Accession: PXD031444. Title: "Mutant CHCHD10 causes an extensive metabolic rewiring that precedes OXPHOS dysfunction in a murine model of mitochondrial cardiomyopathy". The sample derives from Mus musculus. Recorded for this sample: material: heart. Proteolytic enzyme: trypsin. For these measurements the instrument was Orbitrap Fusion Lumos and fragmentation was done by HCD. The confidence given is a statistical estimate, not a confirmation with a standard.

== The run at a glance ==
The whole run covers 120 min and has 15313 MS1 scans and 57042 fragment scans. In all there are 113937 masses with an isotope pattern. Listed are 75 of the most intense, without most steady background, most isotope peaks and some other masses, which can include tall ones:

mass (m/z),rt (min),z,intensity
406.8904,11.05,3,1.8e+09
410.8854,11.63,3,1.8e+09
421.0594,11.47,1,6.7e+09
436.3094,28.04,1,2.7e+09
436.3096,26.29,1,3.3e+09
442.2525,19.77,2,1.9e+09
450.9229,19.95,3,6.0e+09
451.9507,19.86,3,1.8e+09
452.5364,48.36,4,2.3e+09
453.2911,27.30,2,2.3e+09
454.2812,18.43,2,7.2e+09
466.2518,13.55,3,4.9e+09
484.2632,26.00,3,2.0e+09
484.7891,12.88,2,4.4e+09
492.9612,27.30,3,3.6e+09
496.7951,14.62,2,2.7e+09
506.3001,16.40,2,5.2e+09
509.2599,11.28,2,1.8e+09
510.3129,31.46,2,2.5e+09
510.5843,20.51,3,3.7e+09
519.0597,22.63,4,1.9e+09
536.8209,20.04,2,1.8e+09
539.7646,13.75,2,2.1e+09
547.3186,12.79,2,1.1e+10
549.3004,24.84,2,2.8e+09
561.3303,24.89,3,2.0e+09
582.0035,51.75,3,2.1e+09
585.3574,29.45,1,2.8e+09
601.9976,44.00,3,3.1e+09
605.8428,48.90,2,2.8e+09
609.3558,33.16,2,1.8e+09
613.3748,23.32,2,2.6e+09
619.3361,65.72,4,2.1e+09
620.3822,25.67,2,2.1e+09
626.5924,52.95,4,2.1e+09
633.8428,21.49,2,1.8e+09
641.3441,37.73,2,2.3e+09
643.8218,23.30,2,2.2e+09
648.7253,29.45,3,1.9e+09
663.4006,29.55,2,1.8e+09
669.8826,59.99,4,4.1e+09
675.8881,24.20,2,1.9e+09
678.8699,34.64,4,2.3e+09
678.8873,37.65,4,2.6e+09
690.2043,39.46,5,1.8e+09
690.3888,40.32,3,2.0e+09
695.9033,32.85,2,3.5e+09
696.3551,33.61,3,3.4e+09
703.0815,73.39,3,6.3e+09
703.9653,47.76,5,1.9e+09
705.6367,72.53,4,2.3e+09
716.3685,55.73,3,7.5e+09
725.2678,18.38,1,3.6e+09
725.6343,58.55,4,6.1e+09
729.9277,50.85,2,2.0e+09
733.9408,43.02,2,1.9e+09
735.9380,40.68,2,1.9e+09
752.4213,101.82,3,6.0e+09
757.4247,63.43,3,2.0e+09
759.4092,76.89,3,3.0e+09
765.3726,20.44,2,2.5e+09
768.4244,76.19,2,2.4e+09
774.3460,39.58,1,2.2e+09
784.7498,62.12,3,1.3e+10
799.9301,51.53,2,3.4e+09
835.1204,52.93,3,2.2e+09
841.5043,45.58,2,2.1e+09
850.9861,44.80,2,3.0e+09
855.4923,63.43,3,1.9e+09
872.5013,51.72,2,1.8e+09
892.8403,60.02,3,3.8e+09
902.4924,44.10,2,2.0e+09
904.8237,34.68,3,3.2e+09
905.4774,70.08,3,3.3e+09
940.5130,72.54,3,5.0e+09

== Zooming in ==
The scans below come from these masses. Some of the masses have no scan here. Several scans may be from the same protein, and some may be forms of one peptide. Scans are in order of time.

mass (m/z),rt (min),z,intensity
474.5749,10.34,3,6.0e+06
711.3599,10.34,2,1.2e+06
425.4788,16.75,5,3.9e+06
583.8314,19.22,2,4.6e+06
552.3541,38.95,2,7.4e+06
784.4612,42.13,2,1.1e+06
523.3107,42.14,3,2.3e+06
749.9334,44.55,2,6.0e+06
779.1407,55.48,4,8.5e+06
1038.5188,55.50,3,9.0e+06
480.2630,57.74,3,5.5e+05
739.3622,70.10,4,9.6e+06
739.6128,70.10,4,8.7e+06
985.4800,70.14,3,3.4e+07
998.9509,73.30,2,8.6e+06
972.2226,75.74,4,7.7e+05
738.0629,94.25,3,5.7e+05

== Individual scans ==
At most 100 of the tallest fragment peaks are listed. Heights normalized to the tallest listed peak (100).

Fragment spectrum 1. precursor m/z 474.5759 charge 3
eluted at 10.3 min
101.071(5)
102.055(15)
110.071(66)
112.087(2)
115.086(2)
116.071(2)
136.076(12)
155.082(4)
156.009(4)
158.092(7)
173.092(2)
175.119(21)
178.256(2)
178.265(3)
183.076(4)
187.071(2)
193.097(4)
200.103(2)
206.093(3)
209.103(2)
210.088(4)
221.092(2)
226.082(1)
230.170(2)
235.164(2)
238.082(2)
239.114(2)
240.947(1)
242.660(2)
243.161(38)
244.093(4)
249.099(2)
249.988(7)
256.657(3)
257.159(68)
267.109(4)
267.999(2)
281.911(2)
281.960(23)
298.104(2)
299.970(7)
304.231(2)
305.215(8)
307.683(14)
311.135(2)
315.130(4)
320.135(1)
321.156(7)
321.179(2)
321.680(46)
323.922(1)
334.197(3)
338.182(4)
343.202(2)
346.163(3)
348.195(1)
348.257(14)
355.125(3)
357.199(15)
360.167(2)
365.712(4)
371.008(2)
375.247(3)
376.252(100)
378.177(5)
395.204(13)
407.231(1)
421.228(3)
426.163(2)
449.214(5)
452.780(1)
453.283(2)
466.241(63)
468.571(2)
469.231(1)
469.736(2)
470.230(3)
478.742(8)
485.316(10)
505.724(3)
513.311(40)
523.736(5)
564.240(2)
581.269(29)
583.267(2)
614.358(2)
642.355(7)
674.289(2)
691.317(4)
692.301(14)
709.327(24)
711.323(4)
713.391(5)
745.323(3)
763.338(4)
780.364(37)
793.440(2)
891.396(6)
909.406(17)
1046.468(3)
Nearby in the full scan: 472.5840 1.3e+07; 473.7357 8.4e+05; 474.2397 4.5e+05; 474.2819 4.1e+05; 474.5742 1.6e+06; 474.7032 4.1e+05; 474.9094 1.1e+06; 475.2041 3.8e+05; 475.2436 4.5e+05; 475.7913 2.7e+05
Likeliest peptide: [+304.2071]-AHEAQDAGYR
Confidence: 0.99
Protein: Protein phosphatase 3 catalytic subunit alpha (Ppp3ca, P63328) (or a close relative)
Identified fragments: b1 at 376.252, b2 2+ at 257.159, imm. H at 110.071, y4 at 466.241, b3 2+ at 321.680, b2 at 513.311, y7 at 780.364, y5 at 581.269, y6 at 709.327, y1 at 175.119, y8 at 909.406, b4 2+ at 357.199, imm. E at 102.055, a1 at 348.257, y6-NH3 at 692.301, y3 at 395.204, imm. Y at 136.076, a2 at 485.316, cleaved tag at 305.215, b6 2+ at 478.742, b3 at 642.355, y2-NH3 at 321.156, y1-NH3 at 158.092, y8-H2O at 891.396, y3-NH3 at 378.177, y4-NH3 at 449.214, y9 2+ at 523.736, b4 at 713.391, imm. Q at 101.071, internal AQD at 315.130, y6-H2O at 691.317, internal QD at 244.093, internal GY-CO at 193.097, internal HE at 267.109, y7-NH3 at 763.338, y2 at 338.182, b5 2+ at 421.228, y6-H2O 2+ at 346.163, y9 at 1046.468, b6-NH3 2+ at 470.230, internal HE-CO at 239.114, b6-H2O 2+ at 469.736, y5-NH3 at 564.240, internal HE-H2O at 249.099, prec-H2O 3+ at 468.571, internal AQ at 200.103, imm. R-NH3 at 112.087, a3 at 614.358, internal GY at 221.092, internal DA at 187.071, b4-H2O 2+ at 348.195

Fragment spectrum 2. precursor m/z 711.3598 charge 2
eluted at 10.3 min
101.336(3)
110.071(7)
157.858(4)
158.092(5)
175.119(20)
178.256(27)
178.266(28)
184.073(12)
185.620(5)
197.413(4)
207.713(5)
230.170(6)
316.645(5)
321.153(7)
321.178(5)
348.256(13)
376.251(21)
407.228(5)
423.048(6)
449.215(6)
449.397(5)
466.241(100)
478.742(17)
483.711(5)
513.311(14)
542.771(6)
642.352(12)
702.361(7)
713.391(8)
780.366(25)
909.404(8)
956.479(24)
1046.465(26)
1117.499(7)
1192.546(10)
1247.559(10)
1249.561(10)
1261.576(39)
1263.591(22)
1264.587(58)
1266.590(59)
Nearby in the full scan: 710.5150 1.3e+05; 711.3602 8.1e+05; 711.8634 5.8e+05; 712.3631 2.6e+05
Same neutral mass as scan 1, in a different charge state and at about the same time. Recurring here: scan 1's b3, b4, b6 2+, y1, y4, y7, y8 and y9.
Likeliest peptide: [+304.2071]-AHEAQDAGYR
Confidence: 0.99
Protein: Protein phosphatase 3 catalytic subunit alpha (Ppp3ca, P63328) (or a close relative)
Identified fragments: y4 at 466.241, y9 at 1046.465, y7 at 780.366, b6 at 956.479, b1 at 376.251, y1 at 175.119, b6 2+ at 478.742, b2 at 513.311, a1 at 348.256, b3 at 642.352, b4 at 713.391, y8 at 909.404, imm. H at 110.071, y2-NH3 at 321.153, y4-NH3 at 449.215, b8 2+ at 542.771, y1-NH3 at 158.092

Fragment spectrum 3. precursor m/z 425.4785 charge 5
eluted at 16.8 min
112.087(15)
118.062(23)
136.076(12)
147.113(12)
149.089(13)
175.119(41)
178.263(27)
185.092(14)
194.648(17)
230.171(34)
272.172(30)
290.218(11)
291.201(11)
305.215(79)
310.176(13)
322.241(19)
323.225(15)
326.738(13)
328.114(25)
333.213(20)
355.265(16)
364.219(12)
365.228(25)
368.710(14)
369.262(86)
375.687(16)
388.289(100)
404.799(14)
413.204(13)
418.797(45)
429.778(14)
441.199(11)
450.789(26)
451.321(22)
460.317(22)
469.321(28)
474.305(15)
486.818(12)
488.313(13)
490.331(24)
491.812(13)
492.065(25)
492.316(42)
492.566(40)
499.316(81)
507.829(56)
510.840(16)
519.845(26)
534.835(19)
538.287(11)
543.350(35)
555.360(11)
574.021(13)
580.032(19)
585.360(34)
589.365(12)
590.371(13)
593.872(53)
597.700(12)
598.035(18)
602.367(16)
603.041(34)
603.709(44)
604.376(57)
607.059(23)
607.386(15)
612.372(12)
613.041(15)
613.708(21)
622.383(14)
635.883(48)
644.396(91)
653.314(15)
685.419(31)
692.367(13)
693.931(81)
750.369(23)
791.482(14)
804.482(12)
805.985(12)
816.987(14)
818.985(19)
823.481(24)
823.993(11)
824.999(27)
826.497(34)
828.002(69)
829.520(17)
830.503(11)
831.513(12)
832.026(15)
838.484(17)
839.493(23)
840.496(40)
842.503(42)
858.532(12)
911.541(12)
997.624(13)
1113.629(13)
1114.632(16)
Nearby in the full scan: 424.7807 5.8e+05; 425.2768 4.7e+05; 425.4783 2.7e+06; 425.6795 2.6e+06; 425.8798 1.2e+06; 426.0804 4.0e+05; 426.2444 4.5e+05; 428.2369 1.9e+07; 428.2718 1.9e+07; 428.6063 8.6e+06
Likeliest peptide: [+304.2071]-K[+304.2071]VTTAPGRK[+304.2071]PR
Confidence: 0.99
Protein: High mobility group protein HMG-I/HMG-Y (Hmga1, P17095)
Identified fragments: y9 2+ at 644.396, b1 2+ at 369.262, y6-NH3 2+ at 499.316, y10 2+ at 693.931, cleaved tag at 305.215, y6 2+ at 507.829, y8 2+ at 593.872, y9-NH3 2+ at 635.883, b2 2+ at 418.797, y1 at 175.119, y7 2+ at 543.350, y8-NH3 2+ at 585.360, y10-NH3 2+ at 685.419, y2 at 272.172, b3 2+ at 469.321, b4 2+ at 519.845, y5-NH3 2+ at 450.789, b3-H2O 2+ at 460.317, y7-NH3 2+ at 534.835, b4-H2O 2+ at 510.840, imm. R-NH3 at 112.087, y6-NH3 at 997.624, b5 2+ at 555.360

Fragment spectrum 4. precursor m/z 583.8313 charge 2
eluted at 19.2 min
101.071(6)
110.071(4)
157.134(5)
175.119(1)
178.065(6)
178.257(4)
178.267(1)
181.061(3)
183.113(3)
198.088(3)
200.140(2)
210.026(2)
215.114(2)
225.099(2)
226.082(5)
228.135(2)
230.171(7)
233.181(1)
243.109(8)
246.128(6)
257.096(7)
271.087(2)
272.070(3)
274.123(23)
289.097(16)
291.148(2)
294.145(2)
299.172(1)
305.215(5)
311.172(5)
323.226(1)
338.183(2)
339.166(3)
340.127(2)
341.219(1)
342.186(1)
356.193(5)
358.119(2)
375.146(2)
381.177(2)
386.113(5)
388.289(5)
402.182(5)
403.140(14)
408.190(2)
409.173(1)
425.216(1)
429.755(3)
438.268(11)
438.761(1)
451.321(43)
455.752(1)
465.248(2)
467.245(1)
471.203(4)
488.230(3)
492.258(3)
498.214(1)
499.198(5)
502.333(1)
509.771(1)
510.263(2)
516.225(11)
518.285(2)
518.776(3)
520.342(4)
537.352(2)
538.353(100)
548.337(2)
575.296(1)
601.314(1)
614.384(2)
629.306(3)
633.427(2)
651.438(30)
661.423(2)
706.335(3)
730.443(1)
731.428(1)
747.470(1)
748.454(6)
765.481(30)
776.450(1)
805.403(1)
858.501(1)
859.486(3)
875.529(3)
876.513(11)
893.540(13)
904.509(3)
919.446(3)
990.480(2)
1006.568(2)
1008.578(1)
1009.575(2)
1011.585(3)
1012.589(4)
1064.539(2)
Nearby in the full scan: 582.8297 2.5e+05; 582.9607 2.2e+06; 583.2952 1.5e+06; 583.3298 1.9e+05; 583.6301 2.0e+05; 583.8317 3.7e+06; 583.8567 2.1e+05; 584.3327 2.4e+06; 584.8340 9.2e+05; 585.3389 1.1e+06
Likeliest peptide: IC[+57.0215]QNLSK[+304.2071]
Confidence: 0.98
Protein: Vitamin D-binding protein (Gc, P21614)
Identified fragments: y2 at 538.353, y1 at 451.321, y4 at 765.481, y3 at 651.438, b2 at 274.123, internal C[+57.0215]Q at 289.097, internal C[+57.0215]QN at 403.140, y5 at 893.540, b4 at 516.225, y5-H2O 2+ at 438.268, y5-NH3 at 876.513, internal QN at 243.109, imm. Q at 101.071, a2 at 246.128, y4-NH3 at 748.454, cleaved tag at 305.215, internal QNL at 356.193, b3 at 402.182, b4-NH3 at 499.198, y2-H2O at 520.342, a4 at 488.230, y6-NH3 2+ at 518.776, y5-H2O at 875.529, b5 at 629.306, internal NL-CO at 200.140, internal QN-CO at 215.114, internal NL at 228.135, y6-H2O 2+ at 518.285, y3-H2O at 633.427, a5 at 601.314, y4-H2O at 747.470, b4-H2O at 498.214, y5-NH3 2+ at 438.761

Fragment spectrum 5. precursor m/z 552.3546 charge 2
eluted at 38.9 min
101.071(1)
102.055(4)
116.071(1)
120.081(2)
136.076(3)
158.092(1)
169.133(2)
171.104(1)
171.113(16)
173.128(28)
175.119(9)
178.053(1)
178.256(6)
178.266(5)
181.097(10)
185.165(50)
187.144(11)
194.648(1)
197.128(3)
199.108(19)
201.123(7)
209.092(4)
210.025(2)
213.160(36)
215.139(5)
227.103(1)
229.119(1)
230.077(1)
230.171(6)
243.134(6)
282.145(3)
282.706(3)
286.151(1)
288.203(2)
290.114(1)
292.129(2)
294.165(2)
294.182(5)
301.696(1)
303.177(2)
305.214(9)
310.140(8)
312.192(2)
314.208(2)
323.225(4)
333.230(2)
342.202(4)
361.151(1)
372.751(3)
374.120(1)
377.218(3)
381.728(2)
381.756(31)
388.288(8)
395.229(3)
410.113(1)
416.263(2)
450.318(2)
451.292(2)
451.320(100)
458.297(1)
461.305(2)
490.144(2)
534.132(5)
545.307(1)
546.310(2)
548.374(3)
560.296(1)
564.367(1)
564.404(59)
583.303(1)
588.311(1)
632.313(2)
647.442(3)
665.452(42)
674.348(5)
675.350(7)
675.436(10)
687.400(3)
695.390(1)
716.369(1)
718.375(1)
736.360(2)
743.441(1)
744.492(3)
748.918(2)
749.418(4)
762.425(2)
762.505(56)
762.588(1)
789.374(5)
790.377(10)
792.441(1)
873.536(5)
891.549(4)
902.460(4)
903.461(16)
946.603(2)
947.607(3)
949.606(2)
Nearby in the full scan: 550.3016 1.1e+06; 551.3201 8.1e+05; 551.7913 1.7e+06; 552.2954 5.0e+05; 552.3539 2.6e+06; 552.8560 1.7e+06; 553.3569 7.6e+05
Likeliest peptide: VLEPTLK[+304.2071]
Confidence: 0.95
Protein: Vitamin D-binding protein (Gc, P21614)
Identified fragments: y1 at 451.320, y2 at 564.404, y4 at 762.505, a2 at 185.165, y3 at 665.452, b2 at 213.160, y4 2+ at 381.756, internal PT at 199.108, internal PT-CO at 171.113, internal TL-CO at 187.144, internal PT-H2O at 181.097, cleaved tag at 305.214, internal LE at 243.134, internal PTL-H2O at 294.182, internal TL at 215.139, y5-H2O at 873.536, internal EP-H2O at 209.092, b3 at 342.202, y5 at 891.549, imm. E at 102.055, y4-H2O at 744.492, y3-H2O at 647.442, internal TL-H2O at 197.128, y4-H2O 2+ at 372.751, a3 at 314.208, internal PTL at 312.192, internal EP at 227.103

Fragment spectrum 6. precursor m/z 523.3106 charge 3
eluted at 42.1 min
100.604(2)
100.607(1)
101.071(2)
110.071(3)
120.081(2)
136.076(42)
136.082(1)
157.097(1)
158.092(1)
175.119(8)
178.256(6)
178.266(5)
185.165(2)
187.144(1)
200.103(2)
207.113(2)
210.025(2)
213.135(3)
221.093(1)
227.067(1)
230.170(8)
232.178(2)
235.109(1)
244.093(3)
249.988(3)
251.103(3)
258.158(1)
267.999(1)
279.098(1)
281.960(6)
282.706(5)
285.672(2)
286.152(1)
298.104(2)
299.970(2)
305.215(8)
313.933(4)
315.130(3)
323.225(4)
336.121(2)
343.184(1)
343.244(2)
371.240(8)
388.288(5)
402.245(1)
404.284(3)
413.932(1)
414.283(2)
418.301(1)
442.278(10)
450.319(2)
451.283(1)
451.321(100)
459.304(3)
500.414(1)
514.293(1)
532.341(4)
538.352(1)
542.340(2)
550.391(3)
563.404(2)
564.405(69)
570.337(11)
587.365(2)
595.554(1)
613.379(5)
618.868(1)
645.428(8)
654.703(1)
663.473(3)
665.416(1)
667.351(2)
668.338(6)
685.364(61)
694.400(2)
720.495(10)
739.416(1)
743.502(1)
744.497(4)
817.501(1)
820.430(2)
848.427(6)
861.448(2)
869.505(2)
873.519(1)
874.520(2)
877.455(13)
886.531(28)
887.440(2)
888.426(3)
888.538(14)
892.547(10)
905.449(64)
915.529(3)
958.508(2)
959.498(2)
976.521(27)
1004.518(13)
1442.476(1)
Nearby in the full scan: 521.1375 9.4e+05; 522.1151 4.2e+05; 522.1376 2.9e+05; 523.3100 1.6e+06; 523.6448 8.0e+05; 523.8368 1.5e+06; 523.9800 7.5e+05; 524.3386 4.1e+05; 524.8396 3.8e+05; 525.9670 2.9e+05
Likeliest peptide: RTIAQDYGVLK[+304.2071]
Confidence: 0.99
Protein: Peroxiredoxin-1 (Prdx1, P35700)
Identified fragments: y1 at 451.321, y2 at 564.405, b8 at 905.449, b6 at 685.364, imm. Y at 136.076, a9 at 976.521, b9 at 1004.518, a8 at 877.455, b5 at 570.337, b4 at 442.278, y4 at 720.495, b3 at 371.240, cleaved tag at 305.215, b6-NH3 at 668.338, b7 at 848.427, y2 2+ at 282.706, y3 at 663.473, internal QD at 244.093, b8-NH3 at 888.426, internal DY-CO at 251.103, internal AQD at 315.130, b5 2+ at 285.672, internal AQ at 200.103, imm. Q at 101.071, b8-H2O at 887.440, internal DYG at 336.121, a4 at 414.283, b6-H2O at 667.351, a5 at 542.340, a3 at 343.244, a7 at 820.430, b6 2+ at 343.184, internal GV at 157.097, b2 at 258.158, internal YG at 221.093, internal DY at 279.098

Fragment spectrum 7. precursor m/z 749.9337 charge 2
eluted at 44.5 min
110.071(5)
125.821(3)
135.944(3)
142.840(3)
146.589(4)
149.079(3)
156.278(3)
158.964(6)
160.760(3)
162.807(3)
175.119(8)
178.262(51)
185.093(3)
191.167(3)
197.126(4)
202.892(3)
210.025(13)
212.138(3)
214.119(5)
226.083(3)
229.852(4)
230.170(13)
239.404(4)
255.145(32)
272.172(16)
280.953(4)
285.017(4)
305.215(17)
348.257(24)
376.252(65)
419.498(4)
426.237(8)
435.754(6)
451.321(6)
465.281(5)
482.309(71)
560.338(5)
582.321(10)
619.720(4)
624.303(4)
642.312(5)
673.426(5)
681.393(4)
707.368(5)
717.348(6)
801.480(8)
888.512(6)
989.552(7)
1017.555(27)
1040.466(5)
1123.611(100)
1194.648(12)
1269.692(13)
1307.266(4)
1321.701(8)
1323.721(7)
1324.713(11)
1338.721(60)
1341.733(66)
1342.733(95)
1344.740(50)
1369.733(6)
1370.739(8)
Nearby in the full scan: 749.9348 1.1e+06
Likeliest peptide: [+304.2071]-APSLQSEPLPR
Confidence: 0.99
Protein: Rab3 GTPase-activating protein non-catalytic subunit (Rab3gap2, Q8BMG7)
Identified fragments: y10 at 1123.611, y4 at 482.309, b1 at 376.252, y2-NH3 at 255.145, b7 at 1017.555, a1 at 348.257, cleaved tag at 305.215, y2 at 272.172, internal PSLQ at 426.237, b5 at 801.480, y1 at 175.119, b6 at 888.512, b3 at 560.338, internal PSLQSE at 642.312, b4 at 673.426, y4-NH3 at 465.281

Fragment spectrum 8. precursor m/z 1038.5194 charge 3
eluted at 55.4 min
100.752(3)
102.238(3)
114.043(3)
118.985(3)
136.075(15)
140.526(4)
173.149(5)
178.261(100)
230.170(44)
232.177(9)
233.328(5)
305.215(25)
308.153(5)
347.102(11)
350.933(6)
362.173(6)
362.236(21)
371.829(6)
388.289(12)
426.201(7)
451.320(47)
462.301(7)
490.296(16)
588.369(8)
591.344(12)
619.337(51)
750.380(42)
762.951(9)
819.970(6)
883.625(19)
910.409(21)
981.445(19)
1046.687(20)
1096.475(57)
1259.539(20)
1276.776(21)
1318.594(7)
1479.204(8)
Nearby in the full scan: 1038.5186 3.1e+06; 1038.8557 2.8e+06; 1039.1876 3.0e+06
Likeliest peptide: [+304.2071]-GQEMC[+57.0215]ADYSENTFTEYK[+304.2071]K[+304.2071]
Confidence: 0.99
Protein: Vitamin D-binding protein (Gc, P21614)
Identified fragments: b7 at 1096.475, b3 at 619.337, y1 at 451.320, b4 at 750.380, cleaved tag at 305.215, y5 at 1276.776, b1 at 362.236, b5 at 910.409, b8 at 1259.539, y3 at 1046.687, b6 at 981.445, y2 at 883.625, b2 at 490.296, imm. Y at 136.075, a3 at 591.344, internal C[+57.0215]AD at 347.102, y7 2+ at 762.951, y4 2+ at 588.369, a2 at 462.301, y8 2+ at 819.970

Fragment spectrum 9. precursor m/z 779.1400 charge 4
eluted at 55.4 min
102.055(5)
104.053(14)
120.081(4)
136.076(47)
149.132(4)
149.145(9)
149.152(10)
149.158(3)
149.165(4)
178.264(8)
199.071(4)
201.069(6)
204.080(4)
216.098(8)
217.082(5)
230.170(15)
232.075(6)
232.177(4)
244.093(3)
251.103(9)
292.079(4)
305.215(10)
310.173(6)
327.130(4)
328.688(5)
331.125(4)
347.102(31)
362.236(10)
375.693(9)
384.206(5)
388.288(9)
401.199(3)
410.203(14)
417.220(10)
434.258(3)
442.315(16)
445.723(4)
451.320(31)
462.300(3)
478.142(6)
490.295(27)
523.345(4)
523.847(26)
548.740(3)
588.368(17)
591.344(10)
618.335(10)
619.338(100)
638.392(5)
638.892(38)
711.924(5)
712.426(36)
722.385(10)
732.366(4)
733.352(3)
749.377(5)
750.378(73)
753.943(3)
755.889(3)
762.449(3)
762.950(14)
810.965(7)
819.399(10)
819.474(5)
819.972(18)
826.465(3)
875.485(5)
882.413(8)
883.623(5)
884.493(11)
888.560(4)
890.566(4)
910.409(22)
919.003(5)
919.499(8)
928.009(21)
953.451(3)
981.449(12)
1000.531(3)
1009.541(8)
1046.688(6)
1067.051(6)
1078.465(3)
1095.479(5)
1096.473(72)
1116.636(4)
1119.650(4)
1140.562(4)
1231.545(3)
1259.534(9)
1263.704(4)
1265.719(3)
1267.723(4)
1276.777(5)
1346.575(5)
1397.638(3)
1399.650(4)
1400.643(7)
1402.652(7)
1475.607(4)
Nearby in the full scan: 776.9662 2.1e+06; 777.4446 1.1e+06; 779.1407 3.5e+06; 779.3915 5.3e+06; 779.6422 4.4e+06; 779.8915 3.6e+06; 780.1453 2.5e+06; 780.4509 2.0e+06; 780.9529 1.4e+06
Same neutral mass as scan 8, in a different charge state and at about the same time. The peaks in common include scan 8's b8, y1, y2, y3, y4 2+, y5, y7 2+ and y8 2+.
Likeliest peptide: [+304.2071]-GQEMC[+57.0215]ADYSENTFTEYK[+304.2071]K[+304.2071]
Confidence: 0.99
Protein: Vitamin D-binding protein (Gc, P21614)
Identified fragments: b3 at 619.338, b4 at 750.378, b7 at 1096.473, imm. Y at 136.076, y5 2+ at 638.892, y6 2+ at 712.426, internal C[+57.0215]AD at 347.102, y1 at 451.320, b2 at 490.295, y3 2+ at 523.847, b5 at 910.409, y10 2+ at 928.009, y8 2+ at 819.972, y4 2+ at 588.368, y2 2+ at 442.315, y7 2+ at 762.950, imm. M at 104.053, b6 at 981.449, y9 2+ at 884.493, b1 at 362.236, cleaved tag at 305.215, a4 at 722.385, a3 at 591.344, b8 at 1259.534, internal YS at 251.103, a5 at 882.413, y10-NH3 2+ at 919.499, y11 2+ at 1009.541, internal NT at 216.098, y8-H2O 2+ at 810.965, internal MC[+57.0215]AD at 478.142, internal C[+57.0215]A at 232.075, y12 2+ at 1067.051, y3 at 1046.688, y10-H2O 2+ at 919.003, b9 at 1346.575, y2 at 883.623, internal SE at 217.082, y9-H2O 2+ at 875.485, imm. E at 102.055, y5 at 1276.777, internal C[+57.0215]A-CO at 204.080, internal MC[+57.0215] at 292.079, b10 at 1475.607, imm. F at 120.081, internal SEN at 331.125, b4-H2O at 732.366, internal SE-H2O at 199.071, a2 at 462.300, a8 at 1231.545, y7-H2O 2+ at 753.943, internal TEYK[+304.2071] at 826.465, a6 at 953.451, b7-H2O at 1078.465, b4-NH3 at 733.352, internal EN at 244.093, y11-H2O 2+ at 1000.531

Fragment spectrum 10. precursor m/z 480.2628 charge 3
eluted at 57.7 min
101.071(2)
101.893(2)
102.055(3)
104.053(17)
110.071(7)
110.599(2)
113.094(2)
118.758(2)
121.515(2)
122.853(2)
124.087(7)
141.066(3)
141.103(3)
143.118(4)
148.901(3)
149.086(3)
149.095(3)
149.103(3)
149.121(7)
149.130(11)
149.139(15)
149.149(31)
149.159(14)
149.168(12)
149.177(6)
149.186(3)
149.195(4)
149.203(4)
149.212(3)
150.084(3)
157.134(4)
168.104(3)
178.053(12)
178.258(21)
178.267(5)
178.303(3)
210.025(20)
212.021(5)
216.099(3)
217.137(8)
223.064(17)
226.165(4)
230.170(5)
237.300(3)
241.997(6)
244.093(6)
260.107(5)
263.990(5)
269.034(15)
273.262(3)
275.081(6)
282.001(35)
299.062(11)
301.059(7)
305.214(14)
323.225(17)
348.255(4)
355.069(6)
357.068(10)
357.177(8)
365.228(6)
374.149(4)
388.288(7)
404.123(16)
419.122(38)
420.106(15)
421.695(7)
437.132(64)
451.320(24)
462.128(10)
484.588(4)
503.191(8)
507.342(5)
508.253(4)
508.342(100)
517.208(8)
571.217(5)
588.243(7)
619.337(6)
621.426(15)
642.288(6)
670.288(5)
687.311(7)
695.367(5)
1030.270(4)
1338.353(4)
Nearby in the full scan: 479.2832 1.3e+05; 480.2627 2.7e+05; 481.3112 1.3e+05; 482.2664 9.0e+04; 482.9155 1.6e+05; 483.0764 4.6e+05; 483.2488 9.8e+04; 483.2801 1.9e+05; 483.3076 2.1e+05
Likeliest peptide: VC[+57.0215]NELAMLGK[+304.2071]
Confidence: 0.99
Protein: Vitamin D-binding protein (Gc, P21614)
Identified fragments: y2 at 508.342, y1 at 451.320, imm. M at 104.053, internal C[+57.0215]NE at 404.123, y3 at 621.426, cleaved tag at 305.214, internal NEL at 357.177, b4 at 503.191, internal C[+57.0215]NEL at 517.208, b6 at 687.311, b6-NH3 at 670.288, b2 at 260.107, b3 at 374.149, y1 2+ at 226.165, imm. E at 102.055

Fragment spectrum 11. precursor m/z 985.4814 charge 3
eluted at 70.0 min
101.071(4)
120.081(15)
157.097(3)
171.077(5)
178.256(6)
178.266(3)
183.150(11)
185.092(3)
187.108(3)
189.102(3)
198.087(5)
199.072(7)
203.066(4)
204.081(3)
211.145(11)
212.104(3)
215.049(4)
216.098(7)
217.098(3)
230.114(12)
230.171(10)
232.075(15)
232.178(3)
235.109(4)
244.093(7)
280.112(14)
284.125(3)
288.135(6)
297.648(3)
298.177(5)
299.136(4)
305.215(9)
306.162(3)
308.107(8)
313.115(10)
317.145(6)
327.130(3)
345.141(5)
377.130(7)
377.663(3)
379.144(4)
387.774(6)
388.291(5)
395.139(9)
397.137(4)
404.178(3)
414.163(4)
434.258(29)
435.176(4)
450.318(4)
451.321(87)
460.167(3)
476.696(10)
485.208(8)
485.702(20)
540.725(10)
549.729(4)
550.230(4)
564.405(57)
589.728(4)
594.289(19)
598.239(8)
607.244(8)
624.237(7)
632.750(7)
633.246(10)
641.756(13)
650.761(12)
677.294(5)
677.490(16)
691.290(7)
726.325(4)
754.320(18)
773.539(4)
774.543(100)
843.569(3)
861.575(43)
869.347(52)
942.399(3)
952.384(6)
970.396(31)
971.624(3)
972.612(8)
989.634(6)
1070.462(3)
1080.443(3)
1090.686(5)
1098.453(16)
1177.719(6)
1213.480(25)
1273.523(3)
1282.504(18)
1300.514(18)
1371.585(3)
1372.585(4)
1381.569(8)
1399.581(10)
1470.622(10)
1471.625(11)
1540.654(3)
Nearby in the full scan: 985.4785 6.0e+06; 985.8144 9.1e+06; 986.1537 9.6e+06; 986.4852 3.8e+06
Likeliest peptide: [+304.2071]-EC[+57.0215]C[+57.0215]DTQDSVAC[+57.0215]FSTQSPLLK[+304.2071]
Confidence: 0.99
Protein: Vitamin D-binding protein (Gc, P21614)
Identified fragments: y4 at 774.543, y1 at 451.321, y2 at 564.405, b4 at 869.347, y5 at 861.575, b5 at 970.396, b1 at 434.258, b7 at 1213.480, b2 at 594.289, b8-H2O at 1282.504, b8 at 1300.514, b3 at 754.320, y3 at 677.490, b6 at 1098.453, internal AC[+57.0215] at 232.075, imm. F at 120.081, internal C[+57.0215]F-CO at 280.112, internal TQ at 230.114, internal PL-CO at 183.150, b10 isotope at 1471.625, internal PL at 211.145, b9 at 1399.581, b10 at 1470.622, cleaved tag at 305.215, internal C[+57.0215]FS at 395.139, internal C[+57.0215]F at 308.107, b9-H2O at 1381.569, y6-NH3 at 972.612, internal C[+57.0215]FS-H2O at 377.130, internal QS at 216.098, internal QD at 244.093, b5-H2O at 952.384, y4 2+ at 387.774, y8 at 1177.719, y6 at 989.634, internal STQ at 317.145, y7 at 1090.686, internal SPL at 298.177, internal QS-H2O at 198.087, internal DTQ at 345.141, a3 at 726.325, internal STQ-H2O at 299.136, imm. Q at 101.071, a9 isotope at 1372.585, internal AC[+57.0215]F at 379.144, internal DS at 203.066, internal FS at 235.109, a9 at 1371.585, internal SP at 185.092, b6-H2O at 1080.443, internal TQ-H2O at 212.104, internal SV at 187.108, internal STQS at 404.178, a6 at 1070.462, internal AC[+57.0215]-CO at 204.081, y5-H2O at 843.569, internal SP-CO at 157.097, internal DTQD at 460.167, a5 at 942.399, y6-H2O at 971.624, internal FS-H2O at 217.098, internal DTQ-H2O at 327.130

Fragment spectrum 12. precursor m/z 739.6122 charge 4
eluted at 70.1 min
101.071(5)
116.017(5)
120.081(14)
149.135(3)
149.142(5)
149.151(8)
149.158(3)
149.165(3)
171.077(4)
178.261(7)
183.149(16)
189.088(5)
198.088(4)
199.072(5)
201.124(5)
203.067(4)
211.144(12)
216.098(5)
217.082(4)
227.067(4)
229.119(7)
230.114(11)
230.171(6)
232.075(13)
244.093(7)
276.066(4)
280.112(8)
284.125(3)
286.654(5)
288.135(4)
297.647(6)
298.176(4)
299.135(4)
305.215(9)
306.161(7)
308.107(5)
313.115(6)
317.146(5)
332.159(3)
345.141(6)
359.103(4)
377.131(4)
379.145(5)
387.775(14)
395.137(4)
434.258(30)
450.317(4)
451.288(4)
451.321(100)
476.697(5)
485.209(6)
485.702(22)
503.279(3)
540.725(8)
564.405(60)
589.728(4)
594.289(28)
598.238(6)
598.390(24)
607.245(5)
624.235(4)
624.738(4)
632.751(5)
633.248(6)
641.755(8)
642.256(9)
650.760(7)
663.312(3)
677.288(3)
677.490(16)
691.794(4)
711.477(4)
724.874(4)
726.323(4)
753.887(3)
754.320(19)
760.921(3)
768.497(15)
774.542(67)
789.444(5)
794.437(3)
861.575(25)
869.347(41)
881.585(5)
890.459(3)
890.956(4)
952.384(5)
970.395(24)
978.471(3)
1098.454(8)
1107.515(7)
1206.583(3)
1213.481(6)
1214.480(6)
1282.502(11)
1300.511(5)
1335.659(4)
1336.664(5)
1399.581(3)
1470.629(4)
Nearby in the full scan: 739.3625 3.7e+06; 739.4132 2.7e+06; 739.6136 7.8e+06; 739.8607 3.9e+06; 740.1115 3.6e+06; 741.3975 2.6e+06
Likeliest peptide: [+304.2071]-EC[+57.0215]C[+57.0215]DTQDSVAC[+57.0215]FSTQSPLLK[+304.2071] at M+1
Confidence: 0.99
Protein: Vitamin D-binding protein (Gc, P21614)
Identified fragments: y1 at 451.321, y4 at 774.542, y2 at 564.405, b4 at 869.347, b1 at 434.258, b2 at 594.289, y5 at 861.575, b5 at 970.395, b3 at 754.320, internal PL-CO at 183.149, y3 at 677.490, imm. F at 120.081, y4 2+ at 387.775, internal AC[+57.0215] at 232.075, internal PL at 211.144, b8-H2O at 1282.502, internal TQ at 230.114, cleaved tag at 305.215, internal C[+57.0215]F-CO at 280.112, b6 at 1098.454, internal QD at 244.093, b7 isotope at 1214.480, b7 at 1213.481, internal DTQ at 345.141, internal DT-H2O at 199.072, internal QS at 216.098, b5-H2O at 952.384, internal C[+57.0215]F at 308.107, imm. Q at 101.071, internal AC[+57.0215]F at 379.145, internal STQ at 317.146, b8 at 1300.511, internal ST at 189.088, a3 at 726.323, internal SPL at 298.176, internal C[+57.0215]FS-H2O at 377.131, internal DT at 217.082, internal QS-H2O at 198.088, internal C[+57.0215]FS at 395.137, internal STQ-H2O at 299.135, internal C[+57.0215]D at 276.066, b10 at 1470.629, internal DS at 203.067, internal ST-H2O at 171.077, b9 at 1399.581

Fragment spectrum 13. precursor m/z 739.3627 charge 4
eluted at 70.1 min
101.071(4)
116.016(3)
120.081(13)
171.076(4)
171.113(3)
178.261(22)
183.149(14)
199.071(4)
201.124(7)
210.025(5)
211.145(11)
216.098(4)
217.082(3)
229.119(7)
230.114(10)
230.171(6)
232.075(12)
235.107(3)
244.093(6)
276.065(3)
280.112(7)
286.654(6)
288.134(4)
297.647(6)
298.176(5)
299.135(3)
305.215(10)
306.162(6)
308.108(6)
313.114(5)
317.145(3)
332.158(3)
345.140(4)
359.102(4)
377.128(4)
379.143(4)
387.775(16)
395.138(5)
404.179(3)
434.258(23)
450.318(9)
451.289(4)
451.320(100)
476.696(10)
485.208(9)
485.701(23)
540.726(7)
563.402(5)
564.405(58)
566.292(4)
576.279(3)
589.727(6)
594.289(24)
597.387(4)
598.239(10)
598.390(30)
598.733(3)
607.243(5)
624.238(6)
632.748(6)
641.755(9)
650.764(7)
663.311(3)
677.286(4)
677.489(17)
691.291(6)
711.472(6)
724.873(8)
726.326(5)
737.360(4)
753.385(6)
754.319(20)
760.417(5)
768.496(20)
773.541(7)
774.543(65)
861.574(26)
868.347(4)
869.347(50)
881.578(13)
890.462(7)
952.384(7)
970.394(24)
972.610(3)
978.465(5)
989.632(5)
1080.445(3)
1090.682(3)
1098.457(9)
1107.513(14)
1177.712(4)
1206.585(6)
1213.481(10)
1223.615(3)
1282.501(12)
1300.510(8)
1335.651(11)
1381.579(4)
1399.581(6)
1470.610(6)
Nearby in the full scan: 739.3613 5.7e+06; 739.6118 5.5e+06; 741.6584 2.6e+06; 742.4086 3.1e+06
The same neutral mass as scan 11, in a different charge state and at about the same time. Recurring here: that scan's y2, y3, y4, y4 2+, y5, y6, y7 and y8.
Likeliest peptide: [+304.2071]-EC[+57.0215]C[+57.0215]DTQDSVAC[+57.0215]FSTQSPLLK[+304.2071]
Confidence: 0.99
Protein: Vitamin D-binding protein (Gc, P21614)
Identified fragments: y1 at 451.320, y4 at 774.543, y2 at 564.405, b4 at 869.347, y5 at 861.574, b5 at 970.394, b2 at 594.289, b1 at 434.258, b3 at 754.319, y3 at 677.489, y4 2+ at 387.775, internal PL-CO at 183.149, imm. F at 120.081, internal AC[+57.0215] at 232.075, b8-H2O at 1282.501, internal PL at 211.145, b7 at 1213.481, internal TQ at 230.114, cleaved tag at 305.215, b6 at 1098.457, b8 at 1300.510, internal C[+57.0215]F-CO at 280.112, b5-H2O at 952.384, b9 at 1399.581, internal QD at 244.093, internal C[+57.0215]F at 308.108, b10 at 1470.610, internal C[+57.0215]FS at 395.138, y6 at 989.632, internal SPL at 298.176, a3 at 726.326, internal QS at 216.098, a2 at 566.292, internal C[+57.0215]FS-H2O at 377.128, internal DT-H2O at 199.071, y8 at 1177.712, b9-H2O at 1381.579, imm. Q at 101.071, internal DTQ at 345.140, internal AC[+57.0215]F at 379.143, internal FS at 235.107, y6-NH3 at 972.610, b2-H2O at 576.279, internal STQ at 317.145, internal STQS at 404.179, b6-H2O at 1080.445, internal STQ-H2O at 299.135, internal VA at 171.113, internal C[+57.0215]D at 276.065, internal DT at 217.082, y7 at 1090.682

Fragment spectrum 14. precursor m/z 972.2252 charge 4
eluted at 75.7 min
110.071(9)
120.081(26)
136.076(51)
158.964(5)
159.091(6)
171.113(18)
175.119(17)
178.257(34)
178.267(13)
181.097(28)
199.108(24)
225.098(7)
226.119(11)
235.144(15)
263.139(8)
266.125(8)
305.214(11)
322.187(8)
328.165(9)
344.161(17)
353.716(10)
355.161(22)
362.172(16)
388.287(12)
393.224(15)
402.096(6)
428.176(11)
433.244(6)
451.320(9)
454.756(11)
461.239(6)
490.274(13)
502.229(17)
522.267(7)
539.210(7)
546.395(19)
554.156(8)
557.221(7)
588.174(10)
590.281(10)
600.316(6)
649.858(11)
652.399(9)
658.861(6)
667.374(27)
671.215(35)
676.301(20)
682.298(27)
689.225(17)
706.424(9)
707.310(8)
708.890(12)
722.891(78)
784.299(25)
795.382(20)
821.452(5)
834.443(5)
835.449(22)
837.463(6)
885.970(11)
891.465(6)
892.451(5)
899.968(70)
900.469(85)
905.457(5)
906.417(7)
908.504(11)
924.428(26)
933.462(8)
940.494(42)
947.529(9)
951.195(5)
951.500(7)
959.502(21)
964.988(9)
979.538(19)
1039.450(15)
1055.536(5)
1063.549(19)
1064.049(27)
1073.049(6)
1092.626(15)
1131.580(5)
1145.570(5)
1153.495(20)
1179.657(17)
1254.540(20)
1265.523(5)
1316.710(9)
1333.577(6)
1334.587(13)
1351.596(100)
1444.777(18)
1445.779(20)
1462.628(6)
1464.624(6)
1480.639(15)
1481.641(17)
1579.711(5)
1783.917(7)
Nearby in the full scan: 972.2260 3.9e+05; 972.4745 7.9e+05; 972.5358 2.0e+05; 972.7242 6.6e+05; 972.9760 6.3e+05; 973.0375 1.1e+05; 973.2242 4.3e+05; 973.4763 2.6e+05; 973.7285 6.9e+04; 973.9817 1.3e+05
Likeliest peptide: K[+304.2071]LC[+57.0215]MAALSHQPQEFPTYVEPTNDEIC[+57.0215]EAFR
Confidence: 0.90
Also possible: [+304.2071]-KLC[+57.0215]MAALSHQPQEFPTYVEPTNDEIC[+57.0215]EAFR (confidence 0.10)
Protein: Vitamin D-binding protein (Gc, P21614)
Identified fragments under the best match: y11 at 1351.596, b13 2+ isotope at 900.469, b10 2+ at 722.891, b13 2+ at 899.968, imm. Y at 136.076, internal PT-H2O at 181.097, b16-NH3 2+ at 1064.049, y5 at 682.298, y7 at 924.428, imm. F at 120.081, internal PT at 199.108, b12 2+ at 835.449, internal PQE at 355.161, y9 at 1153.495, b10 isotope at 1445.779, y6 at 795.382, y11 2+ at 676.301, y10 at 1254.540, b2 at 546.395, b16-H2O 2+ at 1063.549, b6 at 979.538, b10 at 1444.777, internal PT-CO at 171.113, internal PQEF at 502.229, b8 at 1179.657, y1 at 175.119, internal PTY-H2O at 344.161, y12 isotope at 1481.641, internal PTY at 362.172, y12 at 1480.639, b7 at 1092.626, internal YV-CO at 235.144, y8 at 1039.450, y3 at 393.224, b6 2+ at 490.274, internal QP at 226.119, b5 at 908.504, internal PTND at 428.176, b9-H2O 2+ at 649.858, b5 2+ at 454.756, cleaved tag at 305.214, b3 2+ at 353.716, internal PTYVE at 590.281, imm. H at 110.071, b3 at 706.424, b9 at 1316.710, b14-NH3 2+ at 964.988, y2 at 322.187, internal YV at 263.139, internal HQ at 266.125, internal SH at 225.098, y4 at 522.267, internal PTNDE at 557.221, y7-H2O at 906.417, y12-H2O at 1462.628, b9 2+ at 658.861, b4 at 837.463, internal PTYV at 461.239, b13 3+ at 600.316, y11-H2O at 1333.577, y13 at 1579.711, b17-NH3 2+ at 1145.570

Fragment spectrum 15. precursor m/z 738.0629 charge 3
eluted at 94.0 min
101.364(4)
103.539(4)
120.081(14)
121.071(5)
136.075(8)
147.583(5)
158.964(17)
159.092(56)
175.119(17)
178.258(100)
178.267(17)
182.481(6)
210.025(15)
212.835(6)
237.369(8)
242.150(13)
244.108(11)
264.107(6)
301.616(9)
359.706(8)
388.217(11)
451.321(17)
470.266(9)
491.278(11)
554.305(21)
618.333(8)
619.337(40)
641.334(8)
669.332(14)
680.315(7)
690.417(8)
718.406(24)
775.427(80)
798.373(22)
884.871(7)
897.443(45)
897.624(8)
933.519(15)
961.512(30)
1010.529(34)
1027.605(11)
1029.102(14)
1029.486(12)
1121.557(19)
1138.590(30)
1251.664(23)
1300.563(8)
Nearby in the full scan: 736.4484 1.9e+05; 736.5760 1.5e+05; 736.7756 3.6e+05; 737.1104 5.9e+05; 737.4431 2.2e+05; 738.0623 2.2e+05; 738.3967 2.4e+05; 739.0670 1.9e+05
Likeliest peptide: [+304.2071]-DAQVGWIQIVEDLHER
Confidence: 0.99
Protein: Rab3 GTPase-activating protein non-catalytic subunit (Rab3gap2, Q8BMG7)
Identified fragments: b5 at 775.427, imm. W at 159.092, y7 at 897.443, b3 at 619.337, y8 at 1010.529, y9 at 1138.590, b6 at 961.512, b4 at 718.406, y10 at 1251.664, y6 at 798.373, y4 at 554.305, y9-NH3 at 1121.557, y1 at 175.119, y5 at 669.332, internal IQ at 242.150, internal GW at 244.108, b2 at 491.278

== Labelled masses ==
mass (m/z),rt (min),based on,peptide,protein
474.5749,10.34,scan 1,[+304.2071]-AHEAQDAGYR,Ppp3ca (or a close relative)
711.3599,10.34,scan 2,[+304.2071]-AHEAQDAGYR,Ppp3ca (or a close relative)
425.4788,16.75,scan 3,[+304.2071]-K[+304.2071]VTTAPGRK[+304.2071]PR,Hmga1
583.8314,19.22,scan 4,IC[+57.0215]QNLSK[+304.2071],Gc
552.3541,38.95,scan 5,VLEPTLK[+304.2071],Gc
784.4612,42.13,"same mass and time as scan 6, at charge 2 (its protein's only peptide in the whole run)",RTIAQDYGVLK[+304.2071],Prdx1 (rests on one peptide)
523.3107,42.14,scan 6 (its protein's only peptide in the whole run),RTIAQDYGVLK[+304.2071],Prdx1 (rests on one peptide)
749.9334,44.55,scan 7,[+304.2071]-APSLQSEPLPR,Rab3gap2
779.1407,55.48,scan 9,[+304.2071]-GQEMC[+57.0215]ADYSENTFTEYK[+304.2071]K[+304.2071],Gc
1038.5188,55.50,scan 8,[+304.2071]-GQEMC[+57.0215]ADYSENTFTEYK[+304.2071]K[+304.2071],Gc
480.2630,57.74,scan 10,VC[+57.0215]NELAMLGK[+304.2071],Gc
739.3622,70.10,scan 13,[+304.2071]-EC[+57.0215]C[+57.0215]DTQDSVAC[+57.0215]FSTQSPLLK[+304.2071],Gc
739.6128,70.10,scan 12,[+304.2071]-EC[+57.0215]C[+57.0215]DTQDSVAC[+57.0215]FSTQSPLLK[+304.2071] at M+1,Gc
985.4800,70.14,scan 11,[+304.2071]-EC[+57.0215]C[+57.0215]DTQDSVAC[+57.0215]FSTQSPLLK[+304.2071],Gc
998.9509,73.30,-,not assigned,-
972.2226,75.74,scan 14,K[+304.2071]LC[+57.0215]MAALSHQPQEFPTYVEPTNDEIC[+57.0215]EAFR (site uncertain),Gc
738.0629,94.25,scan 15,[+304.2071]-DAQVGWIQIVEDLHER,Rab3gap2

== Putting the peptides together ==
- Scans 4, 5, 8, 9, 10, 11, 12, 13 and 14: 6 peptides of Vitamin D-binding protein (Gc, P21614). These scans cover residues 28-37, 120-149, 285-291, 364-370, 374-393 and 403-420 of its 476 residues.
- Scans 7 and 15: 2 peptides of Rab3 GTPase-activating protein non-catalytic subunit (Rab3gap2, Q8BMG7). These scans cover residues 425-440 and 912-922 of its 1366 residues.